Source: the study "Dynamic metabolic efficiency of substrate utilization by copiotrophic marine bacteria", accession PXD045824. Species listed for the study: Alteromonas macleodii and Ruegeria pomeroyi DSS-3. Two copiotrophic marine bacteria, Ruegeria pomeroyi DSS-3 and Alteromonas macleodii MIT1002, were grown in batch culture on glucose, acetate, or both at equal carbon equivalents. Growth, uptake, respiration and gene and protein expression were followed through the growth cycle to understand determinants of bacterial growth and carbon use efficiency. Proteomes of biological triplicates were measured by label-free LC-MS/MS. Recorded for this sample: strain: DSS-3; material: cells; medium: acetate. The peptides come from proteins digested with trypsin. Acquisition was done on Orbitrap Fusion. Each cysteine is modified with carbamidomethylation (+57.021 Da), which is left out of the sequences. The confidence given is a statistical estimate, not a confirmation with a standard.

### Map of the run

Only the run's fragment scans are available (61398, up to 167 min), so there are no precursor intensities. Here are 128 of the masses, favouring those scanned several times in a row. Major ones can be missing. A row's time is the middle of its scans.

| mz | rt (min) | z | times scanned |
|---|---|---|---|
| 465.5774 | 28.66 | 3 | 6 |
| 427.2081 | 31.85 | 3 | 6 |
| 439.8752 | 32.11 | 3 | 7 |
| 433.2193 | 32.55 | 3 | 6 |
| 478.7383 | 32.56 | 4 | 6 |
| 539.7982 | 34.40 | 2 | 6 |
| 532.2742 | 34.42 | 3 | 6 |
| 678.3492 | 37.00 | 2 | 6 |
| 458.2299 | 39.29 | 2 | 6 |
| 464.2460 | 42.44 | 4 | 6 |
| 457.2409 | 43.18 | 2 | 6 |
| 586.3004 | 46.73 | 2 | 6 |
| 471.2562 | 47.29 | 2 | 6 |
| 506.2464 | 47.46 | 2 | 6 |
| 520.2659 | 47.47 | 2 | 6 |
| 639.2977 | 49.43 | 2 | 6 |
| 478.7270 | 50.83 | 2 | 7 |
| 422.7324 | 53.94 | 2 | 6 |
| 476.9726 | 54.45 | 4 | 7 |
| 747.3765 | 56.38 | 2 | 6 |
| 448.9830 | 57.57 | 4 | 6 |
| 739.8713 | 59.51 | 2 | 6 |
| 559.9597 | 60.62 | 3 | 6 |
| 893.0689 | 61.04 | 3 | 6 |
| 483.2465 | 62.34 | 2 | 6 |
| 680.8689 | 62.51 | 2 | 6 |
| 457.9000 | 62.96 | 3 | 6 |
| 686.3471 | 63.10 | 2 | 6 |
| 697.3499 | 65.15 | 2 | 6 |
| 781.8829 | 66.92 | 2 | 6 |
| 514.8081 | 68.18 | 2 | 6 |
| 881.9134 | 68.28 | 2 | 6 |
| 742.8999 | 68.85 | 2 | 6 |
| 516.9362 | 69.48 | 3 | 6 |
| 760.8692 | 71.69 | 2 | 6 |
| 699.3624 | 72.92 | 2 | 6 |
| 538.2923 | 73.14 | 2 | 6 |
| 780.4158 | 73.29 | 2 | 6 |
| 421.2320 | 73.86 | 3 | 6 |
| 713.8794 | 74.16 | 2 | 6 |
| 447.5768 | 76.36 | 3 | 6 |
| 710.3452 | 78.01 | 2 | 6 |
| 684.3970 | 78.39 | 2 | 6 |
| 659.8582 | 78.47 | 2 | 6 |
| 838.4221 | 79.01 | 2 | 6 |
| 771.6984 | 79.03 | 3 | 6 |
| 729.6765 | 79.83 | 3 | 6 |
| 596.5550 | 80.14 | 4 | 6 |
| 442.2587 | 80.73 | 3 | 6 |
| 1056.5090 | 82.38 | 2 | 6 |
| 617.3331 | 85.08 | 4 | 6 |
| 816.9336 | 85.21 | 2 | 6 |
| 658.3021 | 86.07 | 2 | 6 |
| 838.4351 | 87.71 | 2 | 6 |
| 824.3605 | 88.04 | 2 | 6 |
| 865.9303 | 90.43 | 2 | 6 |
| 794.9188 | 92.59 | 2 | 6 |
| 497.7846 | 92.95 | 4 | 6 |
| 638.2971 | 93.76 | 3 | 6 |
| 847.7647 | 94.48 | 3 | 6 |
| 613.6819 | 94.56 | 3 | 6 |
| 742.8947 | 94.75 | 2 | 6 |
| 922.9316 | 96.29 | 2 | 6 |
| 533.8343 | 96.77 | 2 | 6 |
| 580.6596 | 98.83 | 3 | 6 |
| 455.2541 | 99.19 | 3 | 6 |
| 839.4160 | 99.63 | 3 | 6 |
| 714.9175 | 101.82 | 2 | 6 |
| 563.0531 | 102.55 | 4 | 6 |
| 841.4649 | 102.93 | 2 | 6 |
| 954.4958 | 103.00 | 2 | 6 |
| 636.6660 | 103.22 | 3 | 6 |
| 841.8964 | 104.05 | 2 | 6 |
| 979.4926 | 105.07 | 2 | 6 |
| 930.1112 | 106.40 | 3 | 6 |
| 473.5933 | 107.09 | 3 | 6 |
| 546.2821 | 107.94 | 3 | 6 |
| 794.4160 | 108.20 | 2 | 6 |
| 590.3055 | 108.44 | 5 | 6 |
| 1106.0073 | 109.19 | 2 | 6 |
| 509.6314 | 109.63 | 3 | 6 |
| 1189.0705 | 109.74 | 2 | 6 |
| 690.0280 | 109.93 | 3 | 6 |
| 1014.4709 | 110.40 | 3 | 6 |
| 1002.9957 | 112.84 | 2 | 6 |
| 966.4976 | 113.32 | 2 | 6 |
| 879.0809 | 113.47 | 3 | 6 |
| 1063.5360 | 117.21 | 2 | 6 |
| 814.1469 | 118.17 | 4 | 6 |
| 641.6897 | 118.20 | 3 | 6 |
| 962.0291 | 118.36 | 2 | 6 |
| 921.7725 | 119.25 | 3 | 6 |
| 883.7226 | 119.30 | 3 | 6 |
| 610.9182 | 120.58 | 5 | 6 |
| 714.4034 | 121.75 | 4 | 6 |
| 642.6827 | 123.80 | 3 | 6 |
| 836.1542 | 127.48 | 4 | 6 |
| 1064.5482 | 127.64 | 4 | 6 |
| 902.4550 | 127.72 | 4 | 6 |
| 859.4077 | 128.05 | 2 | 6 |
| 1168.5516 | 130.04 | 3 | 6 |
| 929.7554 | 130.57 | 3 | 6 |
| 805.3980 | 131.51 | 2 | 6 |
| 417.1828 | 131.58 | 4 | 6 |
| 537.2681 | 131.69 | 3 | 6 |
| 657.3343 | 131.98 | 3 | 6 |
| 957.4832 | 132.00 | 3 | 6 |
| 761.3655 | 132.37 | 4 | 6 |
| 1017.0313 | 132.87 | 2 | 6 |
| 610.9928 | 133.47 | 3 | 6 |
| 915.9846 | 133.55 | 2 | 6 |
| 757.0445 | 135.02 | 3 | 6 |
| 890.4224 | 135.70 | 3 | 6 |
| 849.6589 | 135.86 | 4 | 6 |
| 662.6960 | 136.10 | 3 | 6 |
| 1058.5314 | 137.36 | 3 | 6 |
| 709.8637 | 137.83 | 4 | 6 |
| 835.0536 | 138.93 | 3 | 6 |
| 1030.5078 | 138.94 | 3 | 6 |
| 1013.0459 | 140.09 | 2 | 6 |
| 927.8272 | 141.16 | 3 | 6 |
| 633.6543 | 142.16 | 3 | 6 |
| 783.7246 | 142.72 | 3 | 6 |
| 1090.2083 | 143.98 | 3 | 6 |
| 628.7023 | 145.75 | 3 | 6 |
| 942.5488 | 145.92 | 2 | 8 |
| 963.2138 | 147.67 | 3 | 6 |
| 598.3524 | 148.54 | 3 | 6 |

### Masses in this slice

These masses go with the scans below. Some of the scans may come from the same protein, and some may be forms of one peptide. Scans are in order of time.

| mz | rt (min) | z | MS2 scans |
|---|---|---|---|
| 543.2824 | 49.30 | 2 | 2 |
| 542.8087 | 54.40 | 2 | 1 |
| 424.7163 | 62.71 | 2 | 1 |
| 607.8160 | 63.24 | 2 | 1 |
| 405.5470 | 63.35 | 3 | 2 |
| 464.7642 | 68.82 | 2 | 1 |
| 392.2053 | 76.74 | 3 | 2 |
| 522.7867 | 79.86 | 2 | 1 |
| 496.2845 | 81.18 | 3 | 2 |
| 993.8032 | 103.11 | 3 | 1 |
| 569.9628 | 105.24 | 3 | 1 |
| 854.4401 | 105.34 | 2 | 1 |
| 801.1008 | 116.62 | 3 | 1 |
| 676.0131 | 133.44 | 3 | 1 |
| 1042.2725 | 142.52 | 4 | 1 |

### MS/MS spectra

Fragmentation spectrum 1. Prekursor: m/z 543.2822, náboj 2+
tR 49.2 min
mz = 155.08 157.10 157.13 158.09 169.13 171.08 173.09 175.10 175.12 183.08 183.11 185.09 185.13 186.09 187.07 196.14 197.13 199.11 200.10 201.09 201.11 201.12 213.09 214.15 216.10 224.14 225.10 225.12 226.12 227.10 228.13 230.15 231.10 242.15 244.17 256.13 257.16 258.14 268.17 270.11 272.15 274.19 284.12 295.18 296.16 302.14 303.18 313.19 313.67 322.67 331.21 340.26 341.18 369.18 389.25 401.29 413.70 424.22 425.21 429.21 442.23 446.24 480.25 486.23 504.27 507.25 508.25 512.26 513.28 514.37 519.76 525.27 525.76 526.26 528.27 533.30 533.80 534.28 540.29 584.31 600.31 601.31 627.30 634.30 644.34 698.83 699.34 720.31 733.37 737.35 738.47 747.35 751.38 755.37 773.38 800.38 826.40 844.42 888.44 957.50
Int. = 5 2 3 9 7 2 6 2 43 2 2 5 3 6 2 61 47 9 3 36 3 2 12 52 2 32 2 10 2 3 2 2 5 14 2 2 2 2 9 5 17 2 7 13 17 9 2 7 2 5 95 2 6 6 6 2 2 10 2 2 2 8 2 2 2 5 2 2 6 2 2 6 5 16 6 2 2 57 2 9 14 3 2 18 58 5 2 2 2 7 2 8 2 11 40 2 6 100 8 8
Ions assigned: 175.12 [y1] | 274.19 [y2] | 331.21 [y3] | 446.24 [y4] | 272.15 [y5^2] | 644.34 [y6] | 322.67 [y6^2] | 773.38 [y7] | 844.42 [y8] | 957.50 [y9] | 242.15 [b2] | 313.19 [b3] | 442.23 [b4] | 158.09 [y1-NH3] | 257.16 [y2-NH3] | 429.21 [y4-NH3] | 313.67 [y6-H2O^2] | 826.40 [y8-H2O] | 413.70 [y8-H2O^2] | 224.14 [b2-H2O] | 225.12 [b2-NH3] | 295.18 [b3-H2O] | 296.16 [b3-NH3] | 424.22 [b4-H2O] | 525.27 [b5-H2O] | 737.35 [b7-H2O] | 214.15 [a2] | 534.28 [precursor-H2O^2] | 157.10 [GV internal] | 157.13 [LA-CO internal] | 173.09 [AE-CO internal] | 183.08 [AE-H2O internal] | 185.09 [PD-CO internal] | 185.13 [LA internal] | 199.11 [TP internal] | 201.09 [AE internal] | 213.09 [PD internal] | 231.10 [ET internal] | 270.11 [PDG internal] | 284.12 [AET-H2O internal] | 302.14 [AET internal] | 369.18 [PDGV internal]
Peptide candidates:
- QLAETPDGVR [confident]
Source protein: DNA-binding protein, putative (SPO1090, Q5LUG4)

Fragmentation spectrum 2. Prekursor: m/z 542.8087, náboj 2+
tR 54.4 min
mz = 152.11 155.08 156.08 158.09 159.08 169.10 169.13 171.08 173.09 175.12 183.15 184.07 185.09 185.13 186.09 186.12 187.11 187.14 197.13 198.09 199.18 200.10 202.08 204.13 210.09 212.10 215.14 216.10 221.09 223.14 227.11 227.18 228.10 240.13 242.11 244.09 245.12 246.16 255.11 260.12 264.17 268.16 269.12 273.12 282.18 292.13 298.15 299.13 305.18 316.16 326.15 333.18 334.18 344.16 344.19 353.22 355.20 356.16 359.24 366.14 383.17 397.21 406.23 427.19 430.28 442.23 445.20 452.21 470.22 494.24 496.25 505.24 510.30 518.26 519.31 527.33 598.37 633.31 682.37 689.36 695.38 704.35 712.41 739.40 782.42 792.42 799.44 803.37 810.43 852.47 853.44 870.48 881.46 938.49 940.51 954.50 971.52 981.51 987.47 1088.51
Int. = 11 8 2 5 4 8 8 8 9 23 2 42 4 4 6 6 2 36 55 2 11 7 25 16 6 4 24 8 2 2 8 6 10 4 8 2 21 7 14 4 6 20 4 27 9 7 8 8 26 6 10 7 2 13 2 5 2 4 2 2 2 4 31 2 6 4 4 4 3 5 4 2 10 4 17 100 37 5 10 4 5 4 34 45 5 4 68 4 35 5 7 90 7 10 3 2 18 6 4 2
Ions assigned: 175.12 [y1] | 246.16 [y2] | 359.24 [y3] | 430.28 [y4] | 527.33 [y5] | 264.17 [y5^2] | 598.37 [y6] | 712.41 [y7] | 799.44 [y8] | 870.48 [y9] | 971.52 [y10] | 215.14 [b2] | 158.09 [y1-NH3] | 510.30 [y5-NH3] | 695.38 [y7-NH3] | 782.42 [y8-NH3] | 852.47 [y9-H2O] | 954.50 [y10-NH3] | 197.13 [b2-H2O] | 268.16 [b3-H2O] | 355.20 [b4-H2O] | 470.22 [b5-NH3] | 187.14 [a2] | 155.08 [TA-H2O internal] | 159.08 [AS internal] | 169.10 [AP internal] | 173.09 [TA internal] | 184.07 [SN-H2O internal] | 185.13 [AL internal] | 186.09 [NA internal] | 202.08 [SN internal] | 240.13 [APA internal] | 242.11 [TAS-H2O internal] | 255.11 [ASN-H2O internal] | 260.12 [TAS internal] | 273.12 [ASN internal] | 282.18 [PAL internal] | 344.16 [ASNA internal] | 353.22 [APAL internal]
Peptide candidates:
- LTASNAPALAR [confident]
Source protein: DNA-binding protein, putative (SPO1090, Q5LUG4)

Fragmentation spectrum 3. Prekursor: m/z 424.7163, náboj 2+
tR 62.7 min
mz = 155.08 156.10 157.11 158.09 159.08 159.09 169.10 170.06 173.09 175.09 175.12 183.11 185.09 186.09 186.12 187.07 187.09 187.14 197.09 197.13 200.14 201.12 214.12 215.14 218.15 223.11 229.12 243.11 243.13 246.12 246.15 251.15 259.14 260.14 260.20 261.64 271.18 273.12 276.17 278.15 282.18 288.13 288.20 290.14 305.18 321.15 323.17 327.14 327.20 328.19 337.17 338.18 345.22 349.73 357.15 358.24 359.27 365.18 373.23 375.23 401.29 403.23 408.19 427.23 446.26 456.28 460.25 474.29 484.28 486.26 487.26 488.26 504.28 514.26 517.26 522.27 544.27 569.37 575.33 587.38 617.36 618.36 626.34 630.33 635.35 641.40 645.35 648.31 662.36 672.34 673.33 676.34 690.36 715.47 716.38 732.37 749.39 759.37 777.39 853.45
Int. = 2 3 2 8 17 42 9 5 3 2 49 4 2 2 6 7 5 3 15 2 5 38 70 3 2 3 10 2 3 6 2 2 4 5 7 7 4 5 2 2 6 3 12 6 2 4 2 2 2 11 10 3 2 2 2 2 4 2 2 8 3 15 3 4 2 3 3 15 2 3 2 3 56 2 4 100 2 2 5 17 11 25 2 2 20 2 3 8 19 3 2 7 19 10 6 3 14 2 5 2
Ions assigned: 175.12 [y1] | 290.14 [y2] | 403.23 [y3] | 504.28 [y4] | 690.36 [y5] | 777.39 [y6] | 159.08 [b2] | 157.11 [y1-H2O] | 158.09 [y1-NH3] | 273.12 [y2-NH3] | 486.26 [y4-H2O] | 672.34 [y5-H2O] | 673.33 [y5-NH3] | 337.17 [y5-NH3^2] | 759.37 [y6-H2O] | 327.14 [b3-H2O] | 159.09 [immonium W]
Peptide candidates:
- ASWTIDR [confident]
Source protein: Lipoprotein (SPO2341a, V5UZD6)
Likely interfering peptide: VNIPSYR [z=2] - 214.12 [b2] | 327.20 [b3] | 338.18 [y2] | 522.27 [y4] | 635.35 [y5] | 749.39 [y6]

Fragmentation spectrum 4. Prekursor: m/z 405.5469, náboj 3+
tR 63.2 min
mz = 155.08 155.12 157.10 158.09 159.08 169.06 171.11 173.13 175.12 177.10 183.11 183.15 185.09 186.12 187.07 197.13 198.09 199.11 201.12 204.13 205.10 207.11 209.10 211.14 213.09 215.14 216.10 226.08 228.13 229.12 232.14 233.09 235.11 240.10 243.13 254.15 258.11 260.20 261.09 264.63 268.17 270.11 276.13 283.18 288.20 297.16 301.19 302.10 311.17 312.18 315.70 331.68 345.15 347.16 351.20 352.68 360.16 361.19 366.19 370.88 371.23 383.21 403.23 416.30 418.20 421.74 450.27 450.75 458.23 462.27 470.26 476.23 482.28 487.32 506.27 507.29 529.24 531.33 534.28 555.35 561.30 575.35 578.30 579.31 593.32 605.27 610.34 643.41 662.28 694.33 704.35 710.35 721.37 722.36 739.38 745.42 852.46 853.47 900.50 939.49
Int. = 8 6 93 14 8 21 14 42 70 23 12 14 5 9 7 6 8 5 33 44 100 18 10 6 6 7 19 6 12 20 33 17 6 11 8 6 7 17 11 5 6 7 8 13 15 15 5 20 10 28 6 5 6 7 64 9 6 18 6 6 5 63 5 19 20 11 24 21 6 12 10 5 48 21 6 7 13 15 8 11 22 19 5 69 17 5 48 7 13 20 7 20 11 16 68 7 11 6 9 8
Ions assigned: 175.12 [y1] | 312.18 [y2] | 383.21 [y3] | 482.28 [y4] | 610.34 [y5] | 739.38 [y6] | 852.46 [y7] | 939.49 [y8] | 470.26 [y8^2] | 534.28 [y10^2] | 205.10 [b2] | 276.13 [b3] | 158.09 [y1-NH3] | 366.19 [y3-NH3] | 593.32 [y5-NH3] | 297.16 [y5-NH3^2] | 721.37 [y6-H2O] | 722.36 [y6-NH3] | 361.19 [y6-H2O^2] | 345.15 [b4-H2O] | 458.23 [b5-H2O] | 177.10 [a2] | 198.09 [GAS-H2O internal] | 216.10 [GAS internal]
Peptide candidates:
- FGASIEQVAHR [confident]
Source protein: DNA-binding protein, putative (SPO1090, Q5LUG4)

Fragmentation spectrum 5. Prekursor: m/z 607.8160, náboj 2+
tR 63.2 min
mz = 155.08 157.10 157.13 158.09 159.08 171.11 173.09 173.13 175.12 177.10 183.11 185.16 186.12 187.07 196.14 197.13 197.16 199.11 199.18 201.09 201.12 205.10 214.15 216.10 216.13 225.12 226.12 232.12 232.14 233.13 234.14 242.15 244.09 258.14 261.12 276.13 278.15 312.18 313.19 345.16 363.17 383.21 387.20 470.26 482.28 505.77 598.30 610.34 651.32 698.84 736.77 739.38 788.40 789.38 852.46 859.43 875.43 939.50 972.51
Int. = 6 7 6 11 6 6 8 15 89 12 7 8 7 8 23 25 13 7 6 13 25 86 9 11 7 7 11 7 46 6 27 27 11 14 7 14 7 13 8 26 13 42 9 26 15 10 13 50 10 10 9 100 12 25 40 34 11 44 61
The same neutral mass as scan 4, at another charge and at about the same time. The peaks in common include scan 4's y2, y3, y4, y5, y6, y7, y8 and y8^2.
Ions assigned: 175.12 [y1] | 312.18 [y2] | 383.21 [y3] | 482.28 [y4] | 610.34 [y5] | 739.38 [y6] | 852.46 [y7] | 939.50 [y8] | 470.26 [y8^2] | 505.77 [y9^2] | 205.10 [b2] | 276.13 [b3] | 363.17 [b4] | 158.09 [y1-NH3] | 345.16 [b4-H2O] | 177.10 [a2] | 159.08 [AS internal] | 171.11 [VA internal] | 173.13 [SI-CO internal] | 183.11 [SI-H2O internal] | 201.12 [SI internal] | 216.10 [GAS internal]
Peptide candidates:
- FGASIEQVAHR [confident]
Source protein: DNA-binding protein, putative (SPO1090, Q5LUG4)

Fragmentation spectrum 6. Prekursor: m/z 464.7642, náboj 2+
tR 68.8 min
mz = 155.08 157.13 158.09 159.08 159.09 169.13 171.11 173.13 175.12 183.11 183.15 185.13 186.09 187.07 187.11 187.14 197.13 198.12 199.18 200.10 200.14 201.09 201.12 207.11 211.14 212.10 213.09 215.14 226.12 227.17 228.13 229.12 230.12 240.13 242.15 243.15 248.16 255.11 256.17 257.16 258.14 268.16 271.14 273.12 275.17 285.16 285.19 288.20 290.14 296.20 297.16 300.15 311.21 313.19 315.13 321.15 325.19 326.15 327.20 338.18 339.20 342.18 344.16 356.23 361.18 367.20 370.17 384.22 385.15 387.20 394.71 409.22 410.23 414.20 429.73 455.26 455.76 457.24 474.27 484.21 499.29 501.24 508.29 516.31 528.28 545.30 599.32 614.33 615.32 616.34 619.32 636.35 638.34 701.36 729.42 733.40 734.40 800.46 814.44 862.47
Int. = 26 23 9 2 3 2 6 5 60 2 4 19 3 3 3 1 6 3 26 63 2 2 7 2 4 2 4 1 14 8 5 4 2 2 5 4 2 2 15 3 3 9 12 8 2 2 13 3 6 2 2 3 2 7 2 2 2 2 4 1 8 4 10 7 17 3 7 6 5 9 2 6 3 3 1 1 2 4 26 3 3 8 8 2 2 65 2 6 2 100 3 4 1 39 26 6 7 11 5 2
Ions assigned: 175.12 [y1] | 290.14 [y2] | 361.18 [y3] | 474.27 [y4] | 545.30 [y5] | 616.34 [y6] | 729.42 [y7] | 800.46 [y8] | 200.10 [b3] | 313.19 [b4] | 384.22 [b5] | 455.26 [b6] | 158.09 [y1-NH3] | 273.12 [y2-NH3] | 344.16 [y3-NH3] | 457.24 [y4-NH3] | 528.28 [y5-NH3] | 599.32 [y6-NH3] | 285.19 [a4] | 356.23 [a5] | 455.76 [precursor-H2O^2] | 157.13 [AL-CO internal] | 159.08 [AD-CO internal] | 185.13 [AL internal] | 187.07 [AD internal] | 256.17 [AAL internal] | 327.20 [AALA internal]
Peptide candidates:
- GAALAALADR [confident]
Source protein: DNA-binding protein, putative (SPO1090, Q5LUG4)
Likely interfering peptide: VEANIGAPQVAYR [z=3] - 229.12 [b2] | 300.15 [b3] | 338.18 [y2] | 409.22 [y3] | 414.20 [b4] | 508.29 [y4] | 636.35 [y5] | 733.40 [y6]

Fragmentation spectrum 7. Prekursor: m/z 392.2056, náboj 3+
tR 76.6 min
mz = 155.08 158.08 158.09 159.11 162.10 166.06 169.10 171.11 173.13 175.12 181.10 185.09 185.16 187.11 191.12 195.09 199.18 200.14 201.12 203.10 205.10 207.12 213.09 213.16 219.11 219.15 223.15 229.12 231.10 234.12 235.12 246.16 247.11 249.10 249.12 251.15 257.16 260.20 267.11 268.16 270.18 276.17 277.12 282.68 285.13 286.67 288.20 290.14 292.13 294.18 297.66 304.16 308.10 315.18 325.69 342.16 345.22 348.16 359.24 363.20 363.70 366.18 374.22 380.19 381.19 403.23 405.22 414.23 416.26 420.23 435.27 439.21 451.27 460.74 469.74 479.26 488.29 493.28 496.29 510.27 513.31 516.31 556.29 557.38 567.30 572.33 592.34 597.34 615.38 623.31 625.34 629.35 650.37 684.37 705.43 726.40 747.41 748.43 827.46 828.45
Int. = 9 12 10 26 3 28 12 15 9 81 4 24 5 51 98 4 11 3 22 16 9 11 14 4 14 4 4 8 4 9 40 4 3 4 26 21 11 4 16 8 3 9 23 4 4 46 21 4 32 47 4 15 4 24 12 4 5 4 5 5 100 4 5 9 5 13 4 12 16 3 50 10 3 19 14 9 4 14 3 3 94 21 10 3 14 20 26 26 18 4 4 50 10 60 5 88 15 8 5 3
Ions assigned: 175.12 [y1] | 288.20 [y2] | 435.27 [y3] | 572.33 [y4] | 286.67 [y4^2] | 629.35 [y5] | 315.18 [y5^2] | 726.40 [y6] | 363.70 [y6^2] | 827.46 [y7] | 414.23 [y7^2] | 219.11 [b2] | 158.09 [y1-NH3] | 405.22 [y7-H2O^2] | 469.74 [y8-H2O^2] | 191.12 [a2] | 342.16 [GHF internal] | 439.21 [PGHF internal]
Peptide candidates:
- AFETPGHFLR [confident]
Source protein: DNA-binding protein, putative (SPO1090, Q5LUG4)
Likely interfering peptide: LLHEVILPHPAVAR [z=4] - 246.16 [y2] | 345.22 [y3] | 416.26 [y4] | 493.28 [b4] | 513.31 [y5] | 592.34 [b5] | 650.37 [y6] | 705.43 [b6]

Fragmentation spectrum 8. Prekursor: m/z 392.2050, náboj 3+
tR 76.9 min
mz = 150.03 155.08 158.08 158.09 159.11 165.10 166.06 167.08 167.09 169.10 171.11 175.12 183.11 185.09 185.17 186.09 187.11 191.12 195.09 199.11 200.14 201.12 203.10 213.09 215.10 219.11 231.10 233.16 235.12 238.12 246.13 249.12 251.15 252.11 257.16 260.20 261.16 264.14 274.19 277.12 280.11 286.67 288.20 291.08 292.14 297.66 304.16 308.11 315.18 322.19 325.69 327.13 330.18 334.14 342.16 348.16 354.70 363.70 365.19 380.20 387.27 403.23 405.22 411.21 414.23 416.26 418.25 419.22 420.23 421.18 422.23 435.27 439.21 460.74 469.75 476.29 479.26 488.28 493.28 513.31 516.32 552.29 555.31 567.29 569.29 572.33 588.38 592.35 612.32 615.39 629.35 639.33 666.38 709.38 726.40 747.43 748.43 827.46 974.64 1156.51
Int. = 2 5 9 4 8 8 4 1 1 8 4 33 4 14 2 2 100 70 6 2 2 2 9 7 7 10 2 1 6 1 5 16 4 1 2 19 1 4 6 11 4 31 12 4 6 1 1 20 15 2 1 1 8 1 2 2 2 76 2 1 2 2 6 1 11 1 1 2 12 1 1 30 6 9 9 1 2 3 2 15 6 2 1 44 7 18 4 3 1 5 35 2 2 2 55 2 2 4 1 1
The same precursor as scan 7 and at about the same time. The peaks in common include scan 7's y4, y4^2, y5, y5^2, y6, y6^2, y7 and y7^2.
Ions assigned: 175.12 [y1] | 288.20 [y2] | 435.27 [y3] | 572.33 [y4] | 286.67 [y4^2] | 629.35 [y5] | 315.18 [y5^2] | 726.40 [y6] | 363.70 [y6^2] | 827.46 [y7] | 414.23 [y7^2] | 219.11 [b2] | 158.09 [y1-NH3] | 418.25 [y3-NH3] | 612.32 [y5-NH3] | 709.38 [y6-NH3] | 405.22 [y7-H2O^2] | 469.75 [y8-H2O^2] | 191.12 [a2] | 155.08 [PG internal] | 167.09 [GH-CO internal] | 171.11 [TP-CO internal] | 195.09 [GH internal] | 199.11 [TP internal] | 203.10 [ET-CO internal] | 213.09 [ET-H2O internal] | 231.10 [ET internal] | 233.16 [FL-CO internal] | 249.12 [FE-CO internal] | 261.16 [FL internal] | 277.12 [FE internal] | 292.14 [PGH internal] | 342.16 [GHF internal] | 552.29 [PGHFL internal]
Peptide candidates:
- AFETPGHFLR [confident]
Source protein: DNA-binding protein, putative (SPO1090, Q5LUG4)

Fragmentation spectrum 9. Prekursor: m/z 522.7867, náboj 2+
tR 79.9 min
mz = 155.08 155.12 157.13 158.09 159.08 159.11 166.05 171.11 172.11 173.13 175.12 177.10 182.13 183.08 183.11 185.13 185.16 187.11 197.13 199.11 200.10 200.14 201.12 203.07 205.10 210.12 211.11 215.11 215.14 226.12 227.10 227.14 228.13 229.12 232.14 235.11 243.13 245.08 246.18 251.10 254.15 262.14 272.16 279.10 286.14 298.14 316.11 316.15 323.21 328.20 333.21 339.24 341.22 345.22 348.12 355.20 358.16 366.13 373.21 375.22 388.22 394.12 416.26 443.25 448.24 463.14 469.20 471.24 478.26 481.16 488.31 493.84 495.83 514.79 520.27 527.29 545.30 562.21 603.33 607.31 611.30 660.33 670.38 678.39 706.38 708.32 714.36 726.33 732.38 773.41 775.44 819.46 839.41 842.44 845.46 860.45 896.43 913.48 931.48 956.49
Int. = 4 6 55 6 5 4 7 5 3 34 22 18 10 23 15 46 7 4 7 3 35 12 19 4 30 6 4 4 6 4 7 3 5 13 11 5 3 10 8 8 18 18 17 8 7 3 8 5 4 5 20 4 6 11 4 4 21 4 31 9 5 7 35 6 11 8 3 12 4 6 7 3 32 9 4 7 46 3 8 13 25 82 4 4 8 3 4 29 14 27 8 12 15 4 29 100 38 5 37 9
Ions assigned: 175.12 [y1] | 232.14 [y2] | 345.22 [y3] | 416.26 [y4] | 545.30 [y5] | 660.33 [y6] | 773.41 [y7] | 860.45 [y8] | 931.48 [y9] | 185.13 [b2] | 272.16 [b3] | 158.09 [y1-NH3] | 215.11 [y2-NH3] | 328.20 [y3-NH3] | 527.29 [y5-H2O] | 842.44 [y8-H2O] | 913.48 [y9-H2O] | 254.15 [b3-H2O] | 611.30 [b6-H2O] | 157.13 [a2] | 159.08 [AS internal] | 171.11 [LG internal] | 173.13 [SL-CO internal] | 183.11 [SL-H2O internal] | 201.12 [SL internal] | 229.12 [LD internal] | 245.08 [DE internal] | 298.14 [SLD-H2O internal] | 316.11 [DEA internal] | 316.15 [SLD internal] | 358.16 [LDE internal]
Peptide candidates:
- LASLDEALGR [confident]
Source protein: DNA-binding protein, putative (SPO1090, Q5LUG4)
Likely interfering peptide: FGLDYDSVK [z=2] - 205.10 [b2] | 246.18 [y2] | 333.21 [y3] | 448.24 [y4] | 726.33 [y6] | 839.41 [y7] | 896.43 [y8]

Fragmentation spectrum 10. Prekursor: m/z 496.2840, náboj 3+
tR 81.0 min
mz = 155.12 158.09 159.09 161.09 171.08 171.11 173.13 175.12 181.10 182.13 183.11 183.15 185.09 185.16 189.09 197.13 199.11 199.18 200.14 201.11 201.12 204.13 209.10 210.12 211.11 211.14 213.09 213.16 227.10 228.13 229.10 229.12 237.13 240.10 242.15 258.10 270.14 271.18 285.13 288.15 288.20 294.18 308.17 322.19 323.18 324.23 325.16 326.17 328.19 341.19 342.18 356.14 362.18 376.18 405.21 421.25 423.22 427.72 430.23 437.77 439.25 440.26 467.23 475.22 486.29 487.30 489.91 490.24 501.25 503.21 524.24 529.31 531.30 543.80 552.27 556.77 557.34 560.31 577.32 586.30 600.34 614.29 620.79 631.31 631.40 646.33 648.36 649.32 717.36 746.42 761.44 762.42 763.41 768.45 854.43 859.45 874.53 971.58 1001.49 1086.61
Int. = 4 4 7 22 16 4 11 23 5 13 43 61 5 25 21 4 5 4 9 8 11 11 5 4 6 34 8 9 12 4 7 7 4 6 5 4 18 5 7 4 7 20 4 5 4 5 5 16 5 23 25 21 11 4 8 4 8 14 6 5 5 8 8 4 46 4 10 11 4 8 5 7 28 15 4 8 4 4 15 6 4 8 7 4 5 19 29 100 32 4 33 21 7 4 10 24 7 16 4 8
Ions assigned: 204.13 [y2] | 341.19 [y3] | 440.26 [y4] | 577.32 [y5] | 648.36 [y6] | 761.44 [y7] | 874.53 [y8] | 437.77 [y8^2] | 971.58 [y9] | 486.29 [y9^2] | 1086.61 [y10] | 543.80 [y10^2] | 600.34 [y11^2] | 189.09 [b2] | 288.15 [b3] | 323.18 [y3-H2O] | 171.08 [b2-H2O] | 270.14 [b3-H2O] | 161.09 [a2] | 322.19 [IAH internal] | 324.23 [PII internal] | 326.17 [IDP internal] | 328.19 [VID internal] | 421.25 [IAHV internal] | 439.25 [IDPI internal]
Peptide candidates:
- STVIDPIIAHVHGK [confident]
Source protein: Lipoprotein (SPO2341a, V5UZD6)

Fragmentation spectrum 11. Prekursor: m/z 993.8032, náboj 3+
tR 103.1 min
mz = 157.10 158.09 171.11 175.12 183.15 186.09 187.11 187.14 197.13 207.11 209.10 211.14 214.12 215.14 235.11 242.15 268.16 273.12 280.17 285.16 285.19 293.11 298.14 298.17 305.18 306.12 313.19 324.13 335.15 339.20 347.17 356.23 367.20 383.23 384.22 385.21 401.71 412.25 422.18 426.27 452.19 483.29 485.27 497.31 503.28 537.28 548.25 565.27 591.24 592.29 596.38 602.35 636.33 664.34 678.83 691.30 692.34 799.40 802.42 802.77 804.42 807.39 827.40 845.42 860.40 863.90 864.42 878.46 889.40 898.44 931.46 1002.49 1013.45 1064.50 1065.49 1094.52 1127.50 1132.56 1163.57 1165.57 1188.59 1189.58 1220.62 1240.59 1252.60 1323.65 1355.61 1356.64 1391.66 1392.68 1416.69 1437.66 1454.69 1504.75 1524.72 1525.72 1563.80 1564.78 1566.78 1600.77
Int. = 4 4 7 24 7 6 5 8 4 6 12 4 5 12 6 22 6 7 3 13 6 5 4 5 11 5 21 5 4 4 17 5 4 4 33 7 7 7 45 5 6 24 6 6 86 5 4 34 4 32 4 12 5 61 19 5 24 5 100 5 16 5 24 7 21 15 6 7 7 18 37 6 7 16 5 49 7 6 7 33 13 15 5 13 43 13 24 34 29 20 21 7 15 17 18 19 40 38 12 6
Ions assigned: 175.12 [y1] | 335.15 [y2] | 422.18 [y3] | 592.29 [y5] | 802.42 [y7] | 401.71 [y7^2] | 931.46 [y8] | 1094.52 [y9] | 1165.57 [y10] | 1252.60 [y11] | 1524.72 [y14] | 209.10 [b2] | 324.13 [b3] | 452.19 [b4] | 565.27 [b5] | 664.34 [b6] | 827.40 [b7] | 898.44 [b8] | 1127.50 [b10] | 1240.59 [b11] | 1355.61 [b12] | 1454.69 [b13] | 863.90 [b16^2] | 158.09 [y1-NH3] | 306.12 [b3-H2O] | 548.25 [b5-NH3] | 171.11 [IG internal] | 183.15 [PI-CO internal] | 186.09 [NA internal] | 187.11 [VS internal] | 207.11 [YA-CO internal] | 211.14 [PI internal] | 235.11 [YA internal] | 242.15 [QL internal] | 268.16 [PIG internal] | 273.12 [SNA internal] | 293.11 [YE internal] | 1525.72 [y14 13C]
Peptide candidates:
- HADQLVYADNLDVSNASAYEPIGISCR at M+1 [confident]
Source protein: DNA-binding protein, putative (SPO1090, Q5LUG4)

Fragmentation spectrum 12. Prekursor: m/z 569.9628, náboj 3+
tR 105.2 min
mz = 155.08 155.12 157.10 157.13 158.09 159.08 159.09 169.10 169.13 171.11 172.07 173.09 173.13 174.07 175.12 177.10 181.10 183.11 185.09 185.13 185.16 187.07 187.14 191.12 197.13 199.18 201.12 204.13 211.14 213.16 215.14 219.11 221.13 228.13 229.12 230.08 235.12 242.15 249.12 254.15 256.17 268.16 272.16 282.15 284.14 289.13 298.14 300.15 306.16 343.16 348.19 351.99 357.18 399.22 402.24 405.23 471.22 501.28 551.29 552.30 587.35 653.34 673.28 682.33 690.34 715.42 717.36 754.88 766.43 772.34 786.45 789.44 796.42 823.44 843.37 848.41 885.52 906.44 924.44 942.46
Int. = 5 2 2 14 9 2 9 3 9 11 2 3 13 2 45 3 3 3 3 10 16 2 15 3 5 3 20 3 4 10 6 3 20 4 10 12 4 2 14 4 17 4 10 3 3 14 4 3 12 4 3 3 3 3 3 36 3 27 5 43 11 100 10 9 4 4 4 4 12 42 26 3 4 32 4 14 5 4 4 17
Ions assigned: 175.12 [y1] | 306.16 [y2] | 405.23 [y3] | 552.30 [y4] | 653.34 [y5] | 766.43 [y6] | 823.44 [y7] | 197.13 [b2] | 399.22 [b4] | 772.34 [b8] | 942.46 [b10] | 158.09 [y1-NH3] | 289.13 [y2-NH3] | 924.44 [b10-H2O] | 169.13 [a2] | 159.08 [TG internal] | 171.11 [LG internal] | 172.07 [GN internal] | 187.14 [IT-CO internal] | 201.12 [DL-CO internal] | 215.14 [IT internal] | 221.13 [TF-CO internal] | 229.12 [DL internal] | 249.12 [TF internal] | 282.15 [PTT-H2O internal] | 300.15 [PTT internal] | 348.19 [TFV internal] | 357.18 [PTTG internal]
Peptide candidates:
- VPTTGNSDLGITFVMR [confident]
Source protein: Lipoprotein (SPO2341a, V5UZD6)
Likely interfering peptide: AALVATLPWAK [z=2] - 256.17 [b3] | 501.28 [y4] | 786.45 [y7] | 885.52 [y8]

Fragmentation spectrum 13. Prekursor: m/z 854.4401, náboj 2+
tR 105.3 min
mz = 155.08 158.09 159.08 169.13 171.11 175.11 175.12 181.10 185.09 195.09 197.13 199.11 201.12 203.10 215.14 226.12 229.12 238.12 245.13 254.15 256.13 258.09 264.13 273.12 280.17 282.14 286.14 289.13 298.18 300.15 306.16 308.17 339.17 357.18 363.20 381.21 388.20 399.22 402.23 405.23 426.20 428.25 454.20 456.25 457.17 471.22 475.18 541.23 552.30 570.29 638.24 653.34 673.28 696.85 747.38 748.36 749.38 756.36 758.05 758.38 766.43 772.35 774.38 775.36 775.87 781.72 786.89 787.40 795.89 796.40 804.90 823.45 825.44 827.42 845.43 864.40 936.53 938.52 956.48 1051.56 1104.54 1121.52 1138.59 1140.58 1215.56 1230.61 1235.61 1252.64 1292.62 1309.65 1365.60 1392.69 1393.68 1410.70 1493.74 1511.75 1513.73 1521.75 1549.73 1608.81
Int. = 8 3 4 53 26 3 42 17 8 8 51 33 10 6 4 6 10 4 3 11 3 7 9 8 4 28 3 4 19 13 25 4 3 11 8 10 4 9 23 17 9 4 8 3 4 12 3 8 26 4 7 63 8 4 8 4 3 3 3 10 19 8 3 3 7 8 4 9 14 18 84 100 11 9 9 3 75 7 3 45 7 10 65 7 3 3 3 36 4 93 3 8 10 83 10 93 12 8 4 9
The same neutral mass as scan 12, at another charge and at about the same time. Shared peaks include scan 12's b8, y1, y2, y3, y4, y5, y6 and y7.
Ions assigned: 175.12 [y1] | 306.16 [y2] | 405.23 [y3] | 552.30 [y4] | 653.34 [y5] | 766.43 [y6] | 823.45 [y7] | 936.53 [y8] | 1051.56 [y9] | 1138.59 [y10] | 1252.64 [y11] | 1309.65 [y12] | 1410.70 [y13] | 1511.75 [y14] | 1608.81 [y15] | 804.90 [y15^2] | 197.13 [b2] | 298.18 [b3] | 399.22 [b4] | 456.25 [b5] | 570.29 [b6] | 772.35 [b8] | 158.09 [y1-NH3] | 289.13 [y2-NH3] | 388.20 [y3-NH3] | 1235.61 [y11-NH3] | 1292.62 [y12-NH3] | 1392.69 [y13-H2O] | 1393.68 [y13-NH3] | 696.85 [y13-H2O^2] | 1493.74 [y14-H2O] | 747.38 [y14-H2O^2] | 795.89 [y15-H2O^2] | 796.40 [y15-NH3^2] | 280.17 [b3-H2O] | 381.21 [b4-H2O] | 169.13 [a2] | 428.25 [a5] | 845.43 [precursor-H2O^2] | 159.08 [TG internal] | 171.11 [LG internal] | 175.11 [TT-CO internal] | 181.10 [PT-H2O internal] | 185.09 [TT-H2O internal] | 199.11 [PT internal] | 201.12 [DL-CO internal] | 203.10 [TT internal] | 215.14 [IT internal] | 229.12 [DL internal] | 273.12 [TGN internal] | 282.14 [PTT-H2O internal] | 286.14 [DLG internal] | 300.15 [PTT internal] | 357.18 [PTTG internal] | 471.22 [PTTGN internal]
Peptide candidates:
- VPTTGNSDLGITFVMR [confident]
Source protein: Lipoprotein (SPO2341a, V5UZD6)

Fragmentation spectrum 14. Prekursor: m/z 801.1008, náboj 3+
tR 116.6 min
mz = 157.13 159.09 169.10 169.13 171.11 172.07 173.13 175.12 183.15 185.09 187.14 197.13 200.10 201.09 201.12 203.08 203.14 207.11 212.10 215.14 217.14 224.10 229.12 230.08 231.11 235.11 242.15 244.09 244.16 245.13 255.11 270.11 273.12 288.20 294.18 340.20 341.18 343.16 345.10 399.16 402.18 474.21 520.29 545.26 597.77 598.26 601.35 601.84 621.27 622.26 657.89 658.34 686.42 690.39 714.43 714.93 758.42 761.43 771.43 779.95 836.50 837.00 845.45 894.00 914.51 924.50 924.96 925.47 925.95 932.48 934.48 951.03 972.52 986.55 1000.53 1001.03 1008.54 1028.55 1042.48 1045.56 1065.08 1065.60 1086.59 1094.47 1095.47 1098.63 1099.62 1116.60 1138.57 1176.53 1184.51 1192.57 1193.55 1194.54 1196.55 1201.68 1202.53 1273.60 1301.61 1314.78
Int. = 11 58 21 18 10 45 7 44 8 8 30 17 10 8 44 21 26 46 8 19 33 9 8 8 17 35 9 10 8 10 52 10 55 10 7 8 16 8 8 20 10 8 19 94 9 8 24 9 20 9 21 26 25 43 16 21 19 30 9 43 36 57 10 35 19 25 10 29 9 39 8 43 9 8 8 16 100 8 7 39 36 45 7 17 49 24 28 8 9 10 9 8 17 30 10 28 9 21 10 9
Ions assigned: no assignments
Peptide candidates: no reliable match

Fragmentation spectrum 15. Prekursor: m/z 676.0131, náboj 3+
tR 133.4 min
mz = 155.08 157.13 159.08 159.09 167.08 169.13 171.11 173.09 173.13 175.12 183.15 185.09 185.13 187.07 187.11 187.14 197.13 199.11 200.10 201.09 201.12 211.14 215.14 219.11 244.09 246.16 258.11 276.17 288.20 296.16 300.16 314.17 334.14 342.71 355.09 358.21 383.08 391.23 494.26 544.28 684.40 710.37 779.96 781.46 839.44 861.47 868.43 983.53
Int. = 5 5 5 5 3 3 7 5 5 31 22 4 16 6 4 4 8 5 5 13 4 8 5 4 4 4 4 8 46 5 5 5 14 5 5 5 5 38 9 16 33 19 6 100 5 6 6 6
Ions assigned: 175.12 [y1] | 288.20 [y2] | 684.40 [y6] | 342.71 [y6^2] | 781.46 [y7] | 391.23 [y7^2] | 983.53 [y9] | 201.09 [b2] | 314.17 [b3] | 710.37 [b7] | 296.16 [b3-H2O] | 173.09 [a2] | 157.13 [AL-CO internal] | 159.08 [AD-CO internal] | 183.15 [PI-CO internal] | 185.13 [AL internal] | 187.07 [AD internal] | 211.14 [PI internal] | 219.11 [FA internal] | 258.11 [ADA internal] | 300.16 [LAD internal] | 334.14 [FAD internal] | 358.21 [PIF internal] | 494.26 [PPLAD internal] | 544.28 [PIFAD internal]
Peptide candidates:
- EALADPIFADAMPPLADLR [probable]
Source protein: DNA-binding protein, putative (SPO1090, Q5LUG4)

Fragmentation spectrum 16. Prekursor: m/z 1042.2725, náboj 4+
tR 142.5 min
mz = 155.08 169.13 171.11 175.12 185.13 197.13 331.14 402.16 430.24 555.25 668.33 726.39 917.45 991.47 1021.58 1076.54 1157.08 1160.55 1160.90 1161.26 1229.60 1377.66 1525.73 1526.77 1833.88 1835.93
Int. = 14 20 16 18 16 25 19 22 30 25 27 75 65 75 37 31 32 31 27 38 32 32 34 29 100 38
Ions assigned: no assignments
Peptide candidates: not identified

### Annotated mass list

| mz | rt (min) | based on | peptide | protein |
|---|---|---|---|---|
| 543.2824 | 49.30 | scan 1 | QLAETPDGVR | DNA-binding protein, putative (Q5LUG4) |
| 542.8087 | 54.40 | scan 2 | LTASNAPALAR | DNA-binding protein, putative (Q5LUG4) |
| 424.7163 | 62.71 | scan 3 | ASWTIDR | Lipoprotein (V5UZD6) |
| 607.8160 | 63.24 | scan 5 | FGASIEQVAHR | DNA-binding protein, putative (Q5LUG4) |
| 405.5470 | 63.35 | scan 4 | FGASIEQVAHR | DNA-binding protein, putative (Q5LUG4) |
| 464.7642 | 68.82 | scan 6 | GAALAALADR | DNA-binding protein, putative (Q5LUG4) |
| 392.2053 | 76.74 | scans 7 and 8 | AFETPGHFLR | DNA-binding protein, putative (Q5LUG4) |
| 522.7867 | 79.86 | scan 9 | LASLDEALGR | DNA-binding protein, putative (Q5LUG4) |
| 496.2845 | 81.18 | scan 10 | STVIDPIIAHVHGK | Lipoprotein (V5UZD6) |
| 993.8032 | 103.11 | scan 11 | HADQLVYADNLDVSNASAYEPIGISCR at M+1 | DNA-binding protein, putative (Q5LUG4) |
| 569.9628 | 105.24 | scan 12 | VPTTGNSDLGITFVMR | Lipoprotein (V5UZD6) |
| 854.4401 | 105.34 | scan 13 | VPTTGNSDLGITFVMR | Lipoprotein (V5UZD6) |
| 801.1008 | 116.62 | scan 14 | not assigned | - |
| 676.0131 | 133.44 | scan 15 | EALADPIFADAMPPLADLR | DNA-binding protein, putative (Q5LUG4) |
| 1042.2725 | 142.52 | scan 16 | not assigned | - |

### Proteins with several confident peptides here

- Scans 1, 2, 4, 5, 6, 7, 8, 9, 11 and 15: 8 peptides of DNA-binding protein, putative (SPO1090, Q5LUG4). These scans cover residues 80-109, 125-134, 179-188, 293-303, 354-373 and 405-431 of its 465 residues.
- Scans 3, 10, 12 and 13: 3 peptides of Lipoprotein (SPO2341a, V5UZD6). These scans cover residues 43-56 and 71-93 of its 125 residues.